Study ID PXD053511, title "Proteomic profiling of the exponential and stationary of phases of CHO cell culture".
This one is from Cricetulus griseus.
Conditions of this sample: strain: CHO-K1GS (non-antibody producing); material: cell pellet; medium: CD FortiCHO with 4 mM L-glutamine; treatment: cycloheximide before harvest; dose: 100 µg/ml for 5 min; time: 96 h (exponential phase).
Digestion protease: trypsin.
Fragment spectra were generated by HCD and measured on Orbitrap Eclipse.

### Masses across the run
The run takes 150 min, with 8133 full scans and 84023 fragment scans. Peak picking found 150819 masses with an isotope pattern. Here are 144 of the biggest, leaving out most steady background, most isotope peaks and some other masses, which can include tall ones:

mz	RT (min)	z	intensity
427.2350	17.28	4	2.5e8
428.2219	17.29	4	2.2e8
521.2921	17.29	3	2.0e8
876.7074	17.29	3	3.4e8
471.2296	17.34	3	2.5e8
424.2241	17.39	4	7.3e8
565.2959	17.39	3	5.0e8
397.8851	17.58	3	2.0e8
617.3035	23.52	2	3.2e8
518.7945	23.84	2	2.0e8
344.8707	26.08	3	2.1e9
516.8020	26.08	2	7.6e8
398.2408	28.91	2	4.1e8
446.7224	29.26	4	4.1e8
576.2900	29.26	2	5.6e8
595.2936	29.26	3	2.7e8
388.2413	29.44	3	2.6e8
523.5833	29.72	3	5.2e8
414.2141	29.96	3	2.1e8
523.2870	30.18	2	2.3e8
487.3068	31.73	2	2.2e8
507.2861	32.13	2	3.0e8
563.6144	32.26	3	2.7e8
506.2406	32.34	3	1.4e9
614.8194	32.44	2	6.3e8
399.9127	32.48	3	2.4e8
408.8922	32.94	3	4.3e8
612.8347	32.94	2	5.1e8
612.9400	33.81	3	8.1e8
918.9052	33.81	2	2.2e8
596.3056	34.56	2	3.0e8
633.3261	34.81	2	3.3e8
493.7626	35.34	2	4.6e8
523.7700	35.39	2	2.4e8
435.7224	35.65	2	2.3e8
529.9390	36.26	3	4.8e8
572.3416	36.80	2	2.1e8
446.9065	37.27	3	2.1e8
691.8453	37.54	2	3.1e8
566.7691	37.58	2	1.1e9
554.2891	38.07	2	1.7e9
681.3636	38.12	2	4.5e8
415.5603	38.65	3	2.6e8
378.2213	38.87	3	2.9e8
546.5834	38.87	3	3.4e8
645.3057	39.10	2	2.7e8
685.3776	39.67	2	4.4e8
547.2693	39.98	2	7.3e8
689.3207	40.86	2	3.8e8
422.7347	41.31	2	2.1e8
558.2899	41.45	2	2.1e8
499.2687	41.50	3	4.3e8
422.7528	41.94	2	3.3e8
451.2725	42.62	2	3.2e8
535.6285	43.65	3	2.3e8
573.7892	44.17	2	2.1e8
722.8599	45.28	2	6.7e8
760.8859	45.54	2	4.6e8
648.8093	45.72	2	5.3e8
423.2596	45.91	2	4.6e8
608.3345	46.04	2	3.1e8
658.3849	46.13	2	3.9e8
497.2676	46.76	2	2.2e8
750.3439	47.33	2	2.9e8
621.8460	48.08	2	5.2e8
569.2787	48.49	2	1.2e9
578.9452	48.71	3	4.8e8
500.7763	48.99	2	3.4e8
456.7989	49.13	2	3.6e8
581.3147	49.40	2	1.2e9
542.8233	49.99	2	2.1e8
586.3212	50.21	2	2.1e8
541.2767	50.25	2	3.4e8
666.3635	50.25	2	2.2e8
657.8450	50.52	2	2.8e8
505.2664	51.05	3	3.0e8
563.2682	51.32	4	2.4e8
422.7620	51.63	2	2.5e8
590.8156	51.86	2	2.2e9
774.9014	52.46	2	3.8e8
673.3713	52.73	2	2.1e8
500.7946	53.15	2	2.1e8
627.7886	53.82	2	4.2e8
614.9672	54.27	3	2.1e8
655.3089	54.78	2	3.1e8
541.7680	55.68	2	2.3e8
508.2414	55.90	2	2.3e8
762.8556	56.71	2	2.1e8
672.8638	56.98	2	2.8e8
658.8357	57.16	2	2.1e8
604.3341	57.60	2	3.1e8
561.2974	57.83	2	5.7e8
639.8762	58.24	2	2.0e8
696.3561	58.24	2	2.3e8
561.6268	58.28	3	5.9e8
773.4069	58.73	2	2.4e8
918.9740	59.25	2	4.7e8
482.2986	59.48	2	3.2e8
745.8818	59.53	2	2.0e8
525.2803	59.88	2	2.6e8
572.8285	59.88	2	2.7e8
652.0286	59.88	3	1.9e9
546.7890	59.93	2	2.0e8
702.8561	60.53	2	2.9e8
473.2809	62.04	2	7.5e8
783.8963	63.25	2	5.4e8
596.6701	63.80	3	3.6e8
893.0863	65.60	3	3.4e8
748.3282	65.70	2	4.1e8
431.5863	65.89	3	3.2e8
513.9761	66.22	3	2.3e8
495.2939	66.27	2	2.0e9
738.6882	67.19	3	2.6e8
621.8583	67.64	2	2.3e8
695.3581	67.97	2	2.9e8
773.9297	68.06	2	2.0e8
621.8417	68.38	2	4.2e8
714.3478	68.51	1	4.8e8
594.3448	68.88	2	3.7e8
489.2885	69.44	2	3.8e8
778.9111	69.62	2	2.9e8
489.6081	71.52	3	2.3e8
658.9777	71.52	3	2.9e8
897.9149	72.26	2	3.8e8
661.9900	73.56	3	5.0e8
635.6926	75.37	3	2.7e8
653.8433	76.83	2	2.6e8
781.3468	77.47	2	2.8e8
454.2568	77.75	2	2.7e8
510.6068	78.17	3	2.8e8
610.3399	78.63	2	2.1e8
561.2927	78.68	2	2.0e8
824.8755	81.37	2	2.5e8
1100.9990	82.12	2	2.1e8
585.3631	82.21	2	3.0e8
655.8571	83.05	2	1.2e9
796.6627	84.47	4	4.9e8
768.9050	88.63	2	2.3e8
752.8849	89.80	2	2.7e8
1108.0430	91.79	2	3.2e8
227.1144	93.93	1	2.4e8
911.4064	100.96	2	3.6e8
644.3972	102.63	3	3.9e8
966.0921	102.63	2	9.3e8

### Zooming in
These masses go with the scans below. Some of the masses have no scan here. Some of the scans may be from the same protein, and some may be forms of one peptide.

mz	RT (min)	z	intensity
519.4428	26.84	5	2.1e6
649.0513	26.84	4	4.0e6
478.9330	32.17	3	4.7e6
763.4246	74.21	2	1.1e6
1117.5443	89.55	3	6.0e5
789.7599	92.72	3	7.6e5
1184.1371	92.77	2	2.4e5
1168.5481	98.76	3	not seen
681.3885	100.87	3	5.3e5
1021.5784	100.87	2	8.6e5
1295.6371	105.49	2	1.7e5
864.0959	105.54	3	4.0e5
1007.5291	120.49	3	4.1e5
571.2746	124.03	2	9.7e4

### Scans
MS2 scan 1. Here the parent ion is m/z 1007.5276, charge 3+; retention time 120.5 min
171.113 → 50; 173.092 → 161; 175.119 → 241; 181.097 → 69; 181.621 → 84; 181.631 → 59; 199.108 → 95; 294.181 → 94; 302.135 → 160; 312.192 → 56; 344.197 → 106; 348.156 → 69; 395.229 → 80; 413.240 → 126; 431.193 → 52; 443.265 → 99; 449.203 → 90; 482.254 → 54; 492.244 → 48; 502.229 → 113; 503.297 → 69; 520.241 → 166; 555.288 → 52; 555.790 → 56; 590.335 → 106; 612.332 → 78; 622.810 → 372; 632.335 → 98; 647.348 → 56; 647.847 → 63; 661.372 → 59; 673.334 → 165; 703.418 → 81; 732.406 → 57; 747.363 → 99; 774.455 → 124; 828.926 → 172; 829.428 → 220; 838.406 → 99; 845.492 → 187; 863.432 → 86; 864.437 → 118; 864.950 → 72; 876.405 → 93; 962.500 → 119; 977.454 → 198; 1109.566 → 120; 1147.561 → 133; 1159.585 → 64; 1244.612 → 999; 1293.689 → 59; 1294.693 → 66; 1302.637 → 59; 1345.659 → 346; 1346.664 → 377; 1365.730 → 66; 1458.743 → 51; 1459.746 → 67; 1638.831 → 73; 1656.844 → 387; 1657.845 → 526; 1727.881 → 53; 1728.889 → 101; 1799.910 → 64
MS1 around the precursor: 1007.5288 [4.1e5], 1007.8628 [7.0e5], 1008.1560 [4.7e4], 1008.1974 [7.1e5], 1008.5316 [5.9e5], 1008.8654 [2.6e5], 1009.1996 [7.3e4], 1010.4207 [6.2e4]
Best candidate: TAEFAPFVVFIAAPTITPGLTEDESLQR
Confidence in the match: firm
Not ruled out: nothing close
Protein: Peripheral plasma membrane protein CASK (Cask, A0A8C2MG60)
Peak identities: 171.11 = internal GL; 173.09 = b2; 175.12 = y1; 181.10 = internal PT-H2O; 199.11 = internal PT; 294.18 = internal PTI-H2O; 302.14 = b3; 312.19 = internal PTI; 344.20 = internal PFV; 348.16 = internal AEF; 413.24 = internal PTIT; 431.19 = b4-H2O; 443.27 = internal PFVV; 449.20 = b4; 492.24 = a5; 502.23 = b5-H2O; 503.30 = y4; 520.24 = b5; 590.34 = internal PFVVF; 622.81 = y11 2+; 632.34 = y5; 673.33 = y12 2+; 703.42 = internal PFVVFI; 747.36 = y6; 828.93 = y15 2+; 829.43 = y15 2+ isotope; 863.43 = b8; 864.44 = y16 2+; 876.41 = y7; 962.50 = b9; 977.45 = y8; 1109.57 = b10; 1147.56 = y10; 1244.61 = y11; 1293.69 = b12; 1294.69 = b12 isotope; 1345.66 = y12; 1346.66 = y12 isotope; 1458.74 = y13; 1459.75 = y13 isotope; 1638.83 = y15-H2O; 1656.84 = y15; 1657.85 = y15 isotope; 1727.88 = y16; 1728.89 = y16 isotope

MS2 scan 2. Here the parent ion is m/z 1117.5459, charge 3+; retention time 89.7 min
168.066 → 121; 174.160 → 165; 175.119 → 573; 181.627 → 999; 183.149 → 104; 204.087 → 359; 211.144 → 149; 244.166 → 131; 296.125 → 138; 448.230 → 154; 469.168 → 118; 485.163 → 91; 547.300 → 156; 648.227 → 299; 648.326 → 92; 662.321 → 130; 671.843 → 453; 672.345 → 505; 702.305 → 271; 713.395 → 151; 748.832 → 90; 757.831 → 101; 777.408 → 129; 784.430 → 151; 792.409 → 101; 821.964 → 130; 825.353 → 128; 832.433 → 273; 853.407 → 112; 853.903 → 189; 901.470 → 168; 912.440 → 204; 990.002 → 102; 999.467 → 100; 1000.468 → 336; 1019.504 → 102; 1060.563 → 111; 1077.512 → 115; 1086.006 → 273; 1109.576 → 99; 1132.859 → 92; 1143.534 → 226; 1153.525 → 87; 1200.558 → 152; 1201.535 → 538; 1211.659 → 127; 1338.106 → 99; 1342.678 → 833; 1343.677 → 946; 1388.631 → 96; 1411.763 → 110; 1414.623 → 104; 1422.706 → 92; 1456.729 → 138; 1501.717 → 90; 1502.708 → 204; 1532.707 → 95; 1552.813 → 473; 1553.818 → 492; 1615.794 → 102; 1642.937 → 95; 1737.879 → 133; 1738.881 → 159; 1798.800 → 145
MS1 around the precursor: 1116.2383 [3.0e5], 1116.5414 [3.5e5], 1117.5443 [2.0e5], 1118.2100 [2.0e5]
Best candidate: REEGETPLSSDPDTVGQPLPGENLGIDVWSR
Confidence in the match: good
Not ruled out: nothing close
Protein: Ligand-dependent corepressor isoform X1 (Lcor, A0A9J7JJT2)
Peak identities: 175.12 = y1; 448.23 = y3; 547.30 = y4; 662.32 = y5; 671.84 = y12 2+; 672.35 = y12 2+ isotope; 702.31 = b6; 748.83 = b14-H2O 2+; 757.83 = b14 2+; 832.43 = y7; 912.44 = b8; 999.47 = b9; 1201.54 = b11; 1342.68 = y12; 1343.68 = y12 isotope; 1552.81 = y14; 1553.82 = y14 isotope; 1737.88 = y16; 1738.88 = y16 isotope; 1798.80 = b17

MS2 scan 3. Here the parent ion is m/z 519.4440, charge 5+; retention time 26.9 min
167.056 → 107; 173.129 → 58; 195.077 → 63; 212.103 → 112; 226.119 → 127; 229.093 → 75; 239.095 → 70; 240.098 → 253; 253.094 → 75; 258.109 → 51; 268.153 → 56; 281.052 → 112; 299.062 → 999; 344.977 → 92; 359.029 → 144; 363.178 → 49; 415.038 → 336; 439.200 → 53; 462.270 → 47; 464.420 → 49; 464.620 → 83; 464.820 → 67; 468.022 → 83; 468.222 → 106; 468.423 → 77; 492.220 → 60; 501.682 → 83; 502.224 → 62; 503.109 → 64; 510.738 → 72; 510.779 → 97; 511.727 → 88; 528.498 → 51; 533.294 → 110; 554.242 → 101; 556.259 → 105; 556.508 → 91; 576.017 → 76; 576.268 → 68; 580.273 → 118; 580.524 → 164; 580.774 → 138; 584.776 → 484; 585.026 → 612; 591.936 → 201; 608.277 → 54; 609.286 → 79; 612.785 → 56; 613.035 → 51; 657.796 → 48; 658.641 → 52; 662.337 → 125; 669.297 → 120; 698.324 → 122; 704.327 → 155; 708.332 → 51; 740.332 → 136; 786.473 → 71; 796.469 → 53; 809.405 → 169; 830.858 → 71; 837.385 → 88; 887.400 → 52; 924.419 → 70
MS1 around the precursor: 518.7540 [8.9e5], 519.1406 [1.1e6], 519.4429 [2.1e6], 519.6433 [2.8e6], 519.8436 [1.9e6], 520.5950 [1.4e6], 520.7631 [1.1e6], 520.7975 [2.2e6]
Best candidate: EQPQHTVIADHSQSASHMETTMK
Confidence in the match: good
Not ruled out: nothing close
Protein: THO complex 5 (Thoc5, G3HP10)
Peak identities: 240.10 = b2-H2O; 258.11 = b2; 439.20 = y7 2+; 468.02 = y21 5+; 468.22 = y21 5+ isotope; 468.42 = y21 5+ 2nd isotope; 492.22 = y13 3+; 554.24 = y15 3+; 591.94 = y16 3+; 609.29 = y5; 658.64 = y18 3+; 669.30 = y12 2+; 704.33 = y19 3+; 740.33 = y6; 830.86 = y15 2+; 887.40 = y16 2+

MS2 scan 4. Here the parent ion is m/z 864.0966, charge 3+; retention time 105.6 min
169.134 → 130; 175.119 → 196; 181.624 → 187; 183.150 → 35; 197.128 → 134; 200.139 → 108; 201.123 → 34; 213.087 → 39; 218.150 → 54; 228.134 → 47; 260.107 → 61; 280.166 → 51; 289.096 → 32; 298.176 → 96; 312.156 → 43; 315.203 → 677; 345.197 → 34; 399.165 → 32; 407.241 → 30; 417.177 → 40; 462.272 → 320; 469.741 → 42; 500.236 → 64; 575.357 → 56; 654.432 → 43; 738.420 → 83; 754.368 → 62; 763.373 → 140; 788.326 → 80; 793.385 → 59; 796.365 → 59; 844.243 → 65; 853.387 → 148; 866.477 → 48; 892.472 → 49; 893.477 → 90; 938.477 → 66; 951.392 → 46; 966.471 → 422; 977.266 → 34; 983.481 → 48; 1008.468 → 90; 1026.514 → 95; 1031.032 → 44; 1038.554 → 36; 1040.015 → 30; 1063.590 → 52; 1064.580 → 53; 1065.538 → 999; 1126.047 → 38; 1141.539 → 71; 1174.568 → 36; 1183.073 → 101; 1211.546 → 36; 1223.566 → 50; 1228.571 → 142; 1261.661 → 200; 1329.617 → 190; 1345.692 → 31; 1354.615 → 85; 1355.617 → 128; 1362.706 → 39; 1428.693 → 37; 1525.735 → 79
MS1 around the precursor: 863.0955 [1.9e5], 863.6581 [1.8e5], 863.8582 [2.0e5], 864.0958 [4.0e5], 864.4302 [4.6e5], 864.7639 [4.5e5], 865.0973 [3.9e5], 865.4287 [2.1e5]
Best candidate: (pyro)-QFASLEHGIVPVTSDC(cam)QYLFPAK
Confidence in the match: firm
Not ruled out: nothing close
Protein: THO complex 5 (Thoc5, G3HP10)
Peak identities: 169.13 = internal VP-CO; 197.13 = internal VP; 200.14 = y2-H2O; 201.12 = y2-NH3; 218.15 = y2; 289.10 = internal C(cam)Q; 298.18 = y3-NH3; 315.20 = y3; 399.17 = b4-H2O; 407.24 = internal HGIV; 417.18 = b4; 462.27 = y4; 500.24 = internal PVTSD; 575.36 = y5; 738.42 = y6; 754.37 = y13-H2O 2+; 763.37 = y13 2+; 796.37 = b7; 853.39 = b8; 866.48 = y7; 938.48 = a9; 966.47 = b9; 1008.47 = b18 2+; 1026.51 = y8; 1065.54 = b10; 1141.54 = y9; 1211.55 = y10-NH3; 1228.57 = y10; 1261.66 = b12; 1329.62 = y11; 1345.69 = b13-NH3; 1362.71 = b13; 1428.69 = y12; 1525.74 = y13

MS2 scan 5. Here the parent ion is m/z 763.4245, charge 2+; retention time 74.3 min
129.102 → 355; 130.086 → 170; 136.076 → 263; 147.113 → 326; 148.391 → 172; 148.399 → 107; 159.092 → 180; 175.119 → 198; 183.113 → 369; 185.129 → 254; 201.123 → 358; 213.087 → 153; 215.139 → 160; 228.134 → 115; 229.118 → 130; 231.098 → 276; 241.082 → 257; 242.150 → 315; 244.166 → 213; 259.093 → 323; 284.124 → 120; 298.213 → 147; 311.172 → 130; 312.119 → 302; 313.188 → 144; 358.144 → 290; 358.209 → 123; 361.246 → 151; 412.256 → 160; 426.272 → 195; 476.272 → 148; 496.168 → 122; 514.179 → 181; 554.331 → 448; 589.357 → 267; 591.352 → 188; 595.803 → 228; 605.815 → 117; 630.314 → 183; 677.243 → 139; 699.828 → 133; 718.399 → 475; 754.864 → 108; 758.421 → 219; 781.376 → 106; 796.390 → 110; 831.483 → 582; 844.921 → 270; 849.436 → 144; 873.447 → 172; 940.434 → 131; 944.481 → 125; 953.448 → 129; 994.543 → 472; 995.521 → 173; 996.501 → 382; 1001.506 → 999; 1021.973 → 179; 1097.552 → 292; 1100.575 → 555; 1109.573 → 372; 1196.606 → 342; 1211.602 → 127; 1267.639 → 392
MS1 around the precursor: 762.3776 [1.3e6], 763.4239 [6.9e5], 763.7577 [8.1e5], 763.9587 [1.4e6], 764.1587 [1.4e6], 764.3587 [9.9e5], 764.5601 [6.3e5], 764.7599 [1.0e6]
Best candidate: LALQVGADGFPVNPK
Confidence in the match: firm
Not ruled out: nothing close
Protein: Ligand-dependent corepressor isoform X1 (Lcor, A0A9J7JJT2)
Peak identities: 129.10 = y1-H2O; 130.09 = y1-NH3; 147.11 = y1; 185.13 = b2; 228.13 = internal VGA; 244.17 = y2; 298.21 = b3; 311.17 = internal PVN; 313.19 = internal ALQ; 358.21 = y3; 412.26 = internal ALQV; 426.27 = b4; 554.33 = y5; 605.82 = y12-H2O 2+; 758.42 = y7; 873.45 = y8; 944.48 = y9; 1001.51 = y10; 1100.58 = y11; 1211.60 = y12-NH3

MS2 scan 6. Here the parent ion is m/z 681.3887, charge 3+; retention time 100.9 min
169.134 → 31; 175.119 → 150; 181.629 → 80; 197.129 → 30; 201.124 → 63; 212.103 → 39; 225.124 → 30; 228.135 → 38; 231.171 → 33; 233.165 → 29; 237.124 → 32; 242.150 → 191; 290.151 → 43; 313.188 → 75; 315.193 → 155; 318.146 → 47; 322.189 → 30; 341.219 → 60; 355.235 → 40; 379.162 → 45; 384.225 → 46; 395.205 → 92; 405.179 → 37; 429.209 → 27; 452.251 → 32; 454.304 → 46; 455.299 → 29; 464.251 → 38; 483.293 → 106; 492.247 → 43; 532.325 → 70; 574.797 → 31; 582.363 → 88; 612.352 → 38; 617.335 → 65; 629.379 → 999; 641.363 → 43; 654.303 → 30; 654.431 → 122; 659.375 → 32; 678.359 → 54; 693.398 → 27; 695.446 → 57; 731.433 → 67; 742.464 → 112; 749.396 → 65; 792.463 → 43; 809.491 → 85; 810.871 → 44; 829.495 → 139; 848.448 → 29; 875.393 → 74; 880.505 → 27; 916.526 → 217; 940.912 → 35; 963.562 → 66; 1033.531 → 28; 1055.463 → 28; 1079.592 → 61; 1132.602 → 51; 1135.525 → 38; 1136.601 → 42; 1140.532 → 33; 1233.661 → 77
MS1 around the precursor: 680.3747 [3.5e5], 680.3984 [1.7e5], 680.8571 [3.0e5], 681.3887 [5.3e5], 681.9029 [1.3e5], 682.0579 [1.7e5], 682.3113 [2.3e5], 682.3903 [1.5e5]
Best candidate: LQAAVVLNPGYSSIPPIFR
Confidence in the match: firm
Not ruled out: nothing close
Protein: THO complex 5 (Thoc5, G3HP10)
Peak identities: 175.12 = y1; 201.12 = internal SI; 212.10 = internal NP; 225.12 = b2-NH3; 228.14 = internal LN; 242.15 = b2; 313.19 = b3; 315.19 = y5 2+; 318.15 = internal PGY; 322.19 = y2; 341.22 = internal AAVV; 384.23 = b4; 405.18 = internal PGYS; 455.30 = a5; 483.29 = b5; 532.33 = y4; 582.36 = b6; 612.35 = y5-NH3; 617.34 = y11 2+; 629.38 = y5; 695.45 = b7; 742.46 = y6; 792.46 = b8-NH3; 809.49 = b8; 829.50 = y7; 916.53 = y8; 963.56 = b10; 1079.59 = y9; 1233.66 = y11

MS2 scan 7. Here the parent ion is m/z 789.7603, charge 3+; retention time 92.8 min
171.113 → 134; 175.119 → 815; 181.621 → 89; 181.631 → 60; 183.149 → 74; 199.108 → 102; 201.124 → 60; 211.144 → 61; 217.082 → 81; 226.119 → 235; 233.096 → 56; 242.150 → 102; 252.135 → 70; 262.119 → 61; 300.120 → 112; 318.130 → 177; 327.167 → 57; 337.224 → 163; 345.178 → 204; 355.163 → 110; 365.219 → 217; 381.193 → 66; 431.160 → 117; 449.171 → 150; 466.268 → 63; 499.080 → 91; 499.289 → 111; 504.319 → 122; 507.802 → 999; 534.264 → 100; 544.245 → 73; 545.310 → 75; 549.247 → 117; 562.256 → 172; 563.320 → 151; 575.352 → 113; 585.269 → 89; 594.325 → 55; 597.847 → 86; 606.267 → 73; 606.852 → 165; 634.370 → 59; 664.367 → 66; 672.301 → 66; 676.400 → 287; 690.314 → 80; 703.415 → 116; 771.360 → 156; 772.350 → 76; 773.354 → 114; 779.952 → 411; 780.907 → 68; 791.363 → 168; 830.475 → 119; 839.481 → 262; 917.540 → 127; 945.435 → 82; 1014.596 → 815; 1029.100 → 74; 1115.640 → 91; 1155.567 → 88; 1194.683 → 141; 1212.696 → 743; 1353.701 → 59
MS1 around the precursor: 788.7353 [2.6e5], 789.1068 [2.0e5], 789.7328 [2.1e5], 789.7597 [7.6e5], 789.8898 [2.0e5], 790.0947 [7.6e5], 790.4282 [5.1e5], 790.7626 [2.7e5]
Best candidate: TDTMIQTPGPLPTPQLTSTVLR
Confidence in the match: firm
Not ruled out: nothing close
Protein: Cohesin subunit SA (Stag1, A0A061I2V2)
Peak identities: 171.11 = internal TP-CO; 175.12 = y1; 183.15 = internal PL-CO; 199.11 = internal TP; 201.12 = internal TV; 211.14 = internal PL; 217.08 = b2; 226.12 = internal PQ; 233.10 = internal TM; 242.15 = internal IQ; 252.14 = internal PGP; 300.12 = b3-H2O; 318.13 = b3; 327.17 = internal QTP; 365.22 = internal PGPL; 431.16 = b4-H2O; 449.17 = b4; 499.29 = y9-NH3 2+; 507.80 = y9 2+; 534.26 = a5; 544.25 = b5-H2O; 562.26 = b5; 563.32 = internal PGPLPT; 575.35 = y5; 597.85 = y11-H2O 2+; 606.85 = y11 2+; 672.30 = b6-H2O; 676.40 = y6; 690.31 = b6; 773.35 = b7-H2O; 779.95 = y15-H2O 2+; 791.36 = b7; 830.48 = y16-H2O 2+; 839.48 = y16 2+; 917.54 = y8; 945.44 = b9; 1014.60 = y9; 1115.64 = y10; 1155.57 = b11; 1194.68 = y11-H2O; 1212.70 = y11

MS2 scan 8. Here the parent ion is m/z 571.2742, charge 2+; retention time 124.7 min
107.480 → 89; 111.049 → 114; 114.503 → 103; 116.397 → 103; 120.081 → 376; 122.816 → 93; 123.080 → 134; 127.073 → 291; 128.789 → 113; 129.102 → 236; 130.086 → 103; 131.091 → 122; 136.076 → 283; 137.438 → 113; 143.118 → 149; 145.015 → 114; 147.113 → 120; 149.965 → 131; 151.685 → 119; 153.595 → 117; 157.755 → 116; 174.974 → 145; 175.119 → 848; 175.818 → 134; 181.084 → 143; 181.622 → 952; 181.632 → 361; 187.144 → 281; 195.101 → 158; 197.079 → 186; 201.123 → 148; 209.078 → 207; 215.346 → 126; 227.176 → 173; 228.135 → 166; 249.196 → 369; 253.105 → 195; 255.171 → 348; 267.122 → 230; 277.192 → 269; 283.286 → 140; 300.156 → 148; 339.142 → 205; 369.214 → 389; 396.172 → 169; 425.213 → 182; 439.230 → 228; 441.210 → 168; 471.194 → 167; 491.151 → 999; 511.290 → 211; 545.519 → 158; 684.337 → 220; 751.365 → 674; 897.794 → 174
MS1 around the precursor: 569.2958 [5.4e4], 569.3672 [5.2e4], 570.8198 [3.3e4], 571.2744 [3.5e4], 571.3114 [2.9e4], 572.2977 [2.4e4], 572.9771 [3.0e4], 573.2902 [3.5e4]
Best candidate: unassigned

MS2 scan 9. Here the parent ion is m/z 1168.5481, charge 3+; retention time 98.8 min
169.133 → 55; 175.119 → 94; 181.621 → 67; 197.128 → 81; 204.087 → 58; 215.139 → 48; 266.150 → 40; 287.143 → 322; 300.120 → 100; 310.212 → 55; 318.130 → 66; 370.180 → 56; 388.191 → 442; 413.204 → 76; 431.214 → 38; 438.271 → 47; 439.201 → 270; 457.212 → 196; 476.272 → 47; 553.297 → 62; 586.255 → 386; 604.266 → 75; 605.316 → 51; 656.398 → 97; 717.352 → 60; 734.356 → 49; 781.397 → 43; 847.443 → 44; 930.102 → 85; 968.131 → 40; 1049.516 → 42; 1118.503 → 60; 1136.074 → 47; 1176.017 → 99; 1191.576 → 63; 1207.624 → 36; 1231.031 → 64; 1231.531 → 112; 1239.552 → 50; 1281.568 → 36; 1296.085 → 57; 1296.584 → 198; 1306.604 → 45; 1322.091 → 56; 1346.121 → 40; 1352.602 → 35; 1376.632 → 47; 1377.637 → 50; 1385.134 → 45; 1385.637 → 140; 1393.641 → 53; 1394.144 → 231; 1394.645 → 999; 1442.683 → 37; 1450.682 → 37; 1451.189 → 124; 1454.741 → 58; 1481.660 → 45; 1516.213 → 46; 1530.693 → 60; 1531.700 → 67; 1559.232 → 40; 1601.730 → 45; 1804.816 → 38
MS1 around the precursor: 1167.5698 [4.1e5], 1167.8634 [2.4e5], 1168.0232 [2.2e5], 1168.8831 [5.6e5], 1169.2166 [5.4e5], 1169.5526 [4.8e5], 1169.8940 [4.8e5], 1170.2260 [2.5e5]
Best candidate: (ac)-MITSELPVLQDSTNETTAHSDAGSELEETEVK
Confidence in the match: good
Not ruled out: nothing close
Protein: Cohesin subunit SA (Stag1, A0A061I2V2)
Peak identities: 169.13 = internal PV-CO; 197.13 = internal PV; 215.14 = internal IT; 287.14 = b2; 300.12 = internal TSE-H2O; 310.21 = internal LPV; 318.13 = internal TSE; 370.18 = b3-H2O; 388.19 = b3; 431.21 = internal ITSE; 438.27 = internal PVLQ; 457.21 = b4-H2O; 476.27 = y4; 553.30 = internal PVLQD; 586.26 = b5-H2O; 604.27 = b5; 605.32 = y5; 717.35 = b6; 734.36 = y6; 847.44 = y7; 1191.58 = y11; 1231.03 = y23-NH3 2+; 1231.53 = y23-NH3 2+ isotope; 1239.55 = y23 2+; 1296.09 = y24 2+; 1306.60 = y12; 1385.13 = y26-H2O 2+; 1385.64 = b26 2+; 1393.64 = y13; 1394.14 = y26 2+; 1450.68 = y27 2+; 1451.19 = y27 2+ isotope; 1530.69 = y14; 1531.70 = y14 isotope; 1601.73 = y15

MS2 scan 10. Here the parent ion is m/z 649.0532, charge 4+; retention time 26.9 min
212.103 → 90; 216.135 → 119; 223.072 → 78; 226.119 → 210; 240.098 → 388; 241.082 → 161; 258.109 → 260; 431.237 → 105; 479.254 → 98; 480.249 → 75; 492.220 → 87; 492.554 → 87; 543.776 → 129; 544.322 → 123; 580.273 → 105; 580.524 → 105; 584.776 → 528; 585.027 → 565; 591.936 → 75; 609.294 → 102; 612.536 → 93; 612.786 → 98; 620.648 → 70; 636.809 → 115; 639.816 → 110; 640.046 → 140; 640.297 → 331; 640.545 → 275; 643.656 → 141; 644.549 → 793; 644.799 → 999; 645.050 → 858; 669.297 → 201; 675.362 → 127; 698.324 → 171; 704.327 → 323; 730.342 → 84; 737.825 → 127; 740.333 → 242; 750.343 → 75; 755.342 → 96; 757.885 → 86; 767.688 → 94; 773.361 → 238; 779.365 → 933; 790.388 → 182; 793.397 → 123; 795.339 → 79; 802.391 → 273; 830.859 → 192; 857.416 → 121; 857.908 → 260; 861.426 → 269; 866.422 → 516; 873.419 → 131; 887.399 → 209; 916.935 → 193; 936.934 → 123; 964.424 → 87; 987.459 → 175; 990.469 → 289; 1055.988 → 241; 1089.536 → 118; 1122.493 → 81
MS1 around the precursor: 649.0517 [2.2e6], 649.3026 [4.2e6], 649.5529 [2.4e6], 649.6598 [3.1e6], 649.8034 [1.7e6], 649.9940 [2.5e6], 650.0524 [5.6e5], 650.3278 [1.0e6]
Same neutral mass as scan 3, at another charge and at about the same time. Recurring here: that scan's y5, y6, y12 2+, y13 3+, y15 2+, y16 2+, y16 3+ and y19 3+.
Best candidate: EQPQHTVIADHSQSASHMETTMK
Confidence in the match: firm
Not ruled out: nothing close
Protein: THO complex 5 (Thoc5, G3HP10)
Peak identities: 226.12 = internal QP; 240.10 = b2-H2O; 241.08 = b2-NH3; 258.11 = b2; 480.25 = y4; 492.22 = y13 3+; 492.55 = y13 3+ isotope; 584.78 = y21 4+; 585.03 = y21 4+ isotope; 591.94 = y16 3+; 609.29 = y5; 644.55 = p-H2O 4+; 644.80 = p-NH3 4+; 645.05 = p-NH3 4+ isotope; 669.30 = y12 2+; 704.33 = y19 3+; 737.83 = y13 2+; 740.33 = y6; 779.37 = y21 3+; 795.34 = y14 2+; 802.39 = b7-H2O; 830.86 = y15 2+; 887.40 = y16 2+; 936.93 = y17 2+; 964.42 = y8; 987.46 = y18 2+; 1055.99 = y19 2+; 1122.49 = y10
Another precursor seems to contribute: SKQEQEKVEADMIQQR [z=3] - 216.14 = b2; 431.24 = y3; 544.32 = y4; 675.36 = y5; 730.34 = b6; 790.39 = y6; 861.43 = y7; 990.47 = y8; 1089.54 = y9

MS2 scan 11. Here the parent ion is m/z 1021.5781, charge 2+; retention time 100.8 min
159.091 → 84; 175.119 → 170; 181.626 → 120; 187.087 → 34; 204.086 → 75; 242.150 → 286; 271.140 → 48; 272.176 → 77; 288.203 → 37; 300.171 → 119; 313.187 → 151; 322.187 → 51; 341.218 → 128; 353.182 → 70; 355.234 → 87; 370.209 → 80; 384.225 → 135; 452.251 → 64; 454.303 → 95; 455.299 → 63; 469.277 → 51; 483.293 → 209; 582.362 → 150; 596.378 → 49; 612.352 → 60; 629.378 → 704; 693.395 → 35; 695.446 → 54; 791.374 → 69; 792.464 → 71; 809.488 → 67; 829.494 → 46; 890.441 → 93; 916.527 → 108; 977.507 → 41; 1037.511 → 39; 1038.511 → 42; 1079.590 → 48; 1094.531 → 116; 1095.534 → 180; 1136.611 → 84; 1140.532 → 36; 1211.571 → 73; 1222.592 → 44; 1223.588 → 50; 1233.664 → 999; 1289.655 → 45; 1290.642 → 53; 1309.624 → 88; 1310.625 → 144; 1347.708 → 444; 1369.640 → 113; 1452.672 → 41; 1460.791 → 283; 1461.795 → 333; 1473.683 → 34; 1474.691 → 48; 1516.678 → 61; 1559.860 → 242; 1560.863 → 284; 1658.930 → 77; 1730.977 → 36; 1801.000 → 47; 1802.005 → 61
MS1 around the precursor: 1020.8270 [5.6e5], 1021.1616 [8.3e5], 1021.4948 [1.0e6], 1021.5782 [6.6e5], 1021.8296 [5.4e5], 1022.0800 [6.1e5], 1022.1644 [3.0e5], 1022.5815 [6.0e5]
Same neutral mass as scan 6, in a different charge state and at about the same time. The peaks in common include scan 6's b8, y1, y2, y5, y7, y8, y9 and y11.
Best candidate: LQAAVVLNPGYSSIPPIFR
Confidence in the match: firm
Not ruled out: nothing close
Protein: THO complex 5 (Thoc5, G3HP10)
Peak identities: 175.12 = y1; 242.15 = b2; 271.14 = internal QAA; 313.19 = b3; 322.19 = y2; 341.22 = internal AAVV; 370.21 = internal QAAV; 384.23 = b4; 455.30 = a5; 483.29 = b5; 582.36 = b6; 612.35 = y5-NH3; 629.38 = y5; 695.45 = b7; 792.46 = b8-NH3; 809.49 = b8; 829.49 = y7; 916.53 = y8; 1079.59 = y9; 1136.61 = y10; 1233.66 = y11; 1347.71 = y12; 1460.79 = y13; 1461.80 = y13 isotope; 1559.86 = y14; 1560.86 = y14 isotope; 1658.93 = y15; 1801.00 = y17; 1802.01 = y17 isotope
Another precursor seems to contribute: LWYTVDKAPDVWNYSQGFVNEEMIR [z=3] - 288.20 = y2; 300.17 = b2; 791.37 = y6; 890.44 = y7; 977.51 = b8; 1037.51 = y8; 1094.53 = y9; 1222.59 = y10; 1309.62 = y11

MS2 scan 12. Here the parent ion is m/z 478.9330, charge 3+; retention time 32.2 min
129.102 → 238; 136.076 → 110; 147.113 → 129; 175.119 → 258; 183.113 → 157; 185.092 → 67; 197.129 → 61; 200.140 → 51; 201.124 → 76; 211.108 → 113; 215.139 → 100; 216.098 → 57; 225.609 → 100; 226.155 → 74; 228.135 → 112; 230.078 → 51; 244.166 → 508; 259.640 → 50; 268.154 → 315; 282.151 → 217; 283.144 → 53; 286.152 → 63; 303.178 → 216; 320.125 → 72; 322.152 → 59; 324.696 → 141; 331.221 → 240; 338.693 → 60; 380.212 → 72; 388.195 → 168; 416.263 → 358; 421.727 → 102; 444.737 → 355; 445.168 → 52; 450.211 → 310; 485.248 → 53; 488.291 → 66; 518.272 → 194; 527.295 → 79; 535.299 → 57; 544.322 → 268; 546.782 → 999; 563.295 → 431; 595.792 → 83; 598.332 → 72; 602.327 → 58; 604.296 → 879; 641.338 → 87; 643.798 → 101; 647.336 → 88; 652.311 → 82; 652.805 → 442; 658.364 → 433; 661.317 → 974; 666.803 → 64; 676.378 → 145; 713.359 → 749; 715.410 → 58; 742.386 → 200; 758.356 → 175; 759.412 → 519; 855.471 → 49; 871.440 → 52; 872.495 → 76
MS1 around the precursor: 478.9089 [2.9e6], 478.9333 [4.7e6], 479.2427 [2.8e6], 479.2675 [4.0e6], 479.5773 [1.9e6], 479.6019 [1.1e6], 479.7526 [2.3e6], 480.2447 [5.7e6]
Best candidate: PSHQLLTNQLQR
Confidence in the match: firm
Not ruled out: nothing close
Protein: THO complex 5 (Thoc5, G3HP10)
Peak identities: 175.12 = y1; 185.09 = b2; 225.61 = b4 2+; 282.15 = b5 2+; 286.15 = y2-NH3; 303.18 = y2; 322.15 = b3; 338.69 = b6 2+; 380.21 = y6 2+; 416.26 = y3; 450.21 = b4; 527.30 = y4-NH3; 535.30 = a5; 544.32 = y4; 563.30 = b5; 641.34 = y5-NH3; 658.36 = y5; 676.38 = b6; 742.39 = y6-NH3; 759.41 = y6; 855.47 = y7-NH3; 872.50 = y7

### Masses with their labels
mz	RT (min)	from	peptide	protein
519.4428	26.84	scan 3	EQPQHTVIADHSQSASHMETTMK	Thoc5
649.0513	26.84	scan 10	EQPQHTVIADHSQSASHMETTMK	Thoc5
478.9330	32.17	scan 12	PSHQLLTNQLQR	Thoc5
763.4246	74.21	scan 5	LALQVGADGFPVNPK	Lcor
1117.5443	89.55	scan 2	REEGETPLSSDPDTVGQPLPGENLGIDVWSR	Lcor
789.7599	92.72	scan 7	TDTMIQTPGPLPTPQLTSTVLR	Stag1
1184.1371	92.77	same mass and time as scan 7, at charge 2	TDTMIQTPGPLPTPQLTSTVLR	Stag1
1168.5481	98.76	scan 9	(ac)-MITSELPVLQDSTNETTAHSDAGSELEETEVK	Stag1
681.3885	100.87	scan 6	LQAAVVLNPGYSSIPPIFR	Thoc5
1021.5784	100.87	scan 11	LQAAVVLNPGYSSIPPIFR	Thoc5
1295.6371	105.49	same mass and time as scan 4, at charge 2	(pyro)-QFASLEHGIVPVTSDC(cam)QYLFPAK	Thoc5
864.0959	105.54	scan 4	(pyro)-QFASLEHGIVPVTSDC(cam)QYLFPAK	Thoc5
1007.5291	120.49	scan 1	TAEFAPFVVFIAAPTITPGLTEDESLQR	Cask
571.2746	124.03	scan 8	no label	-

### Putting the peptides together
- Scans 2 and 5: 2 peptides of Ligand-dependent corepressor isoform X1 (Lcor, A0A9J7JJT2). These scans cover residues 1108-1138 and 1536-1550 of its 1728 residues.
- Scans 3, 4, 6, 10, 11 and 12: 4 peptides of THO complex 5 (Thoc5, G3HP10). These scans cover residues 455-477, 492-514, 563-581 and 617-628 of its 683 residues.
- Scans 7 and 9: 2 peptides of Cohesin subunit SA (Stag1, A0A061I2V2). These scans cover residues 1-32 and 1102-1123 of its 1258 residues.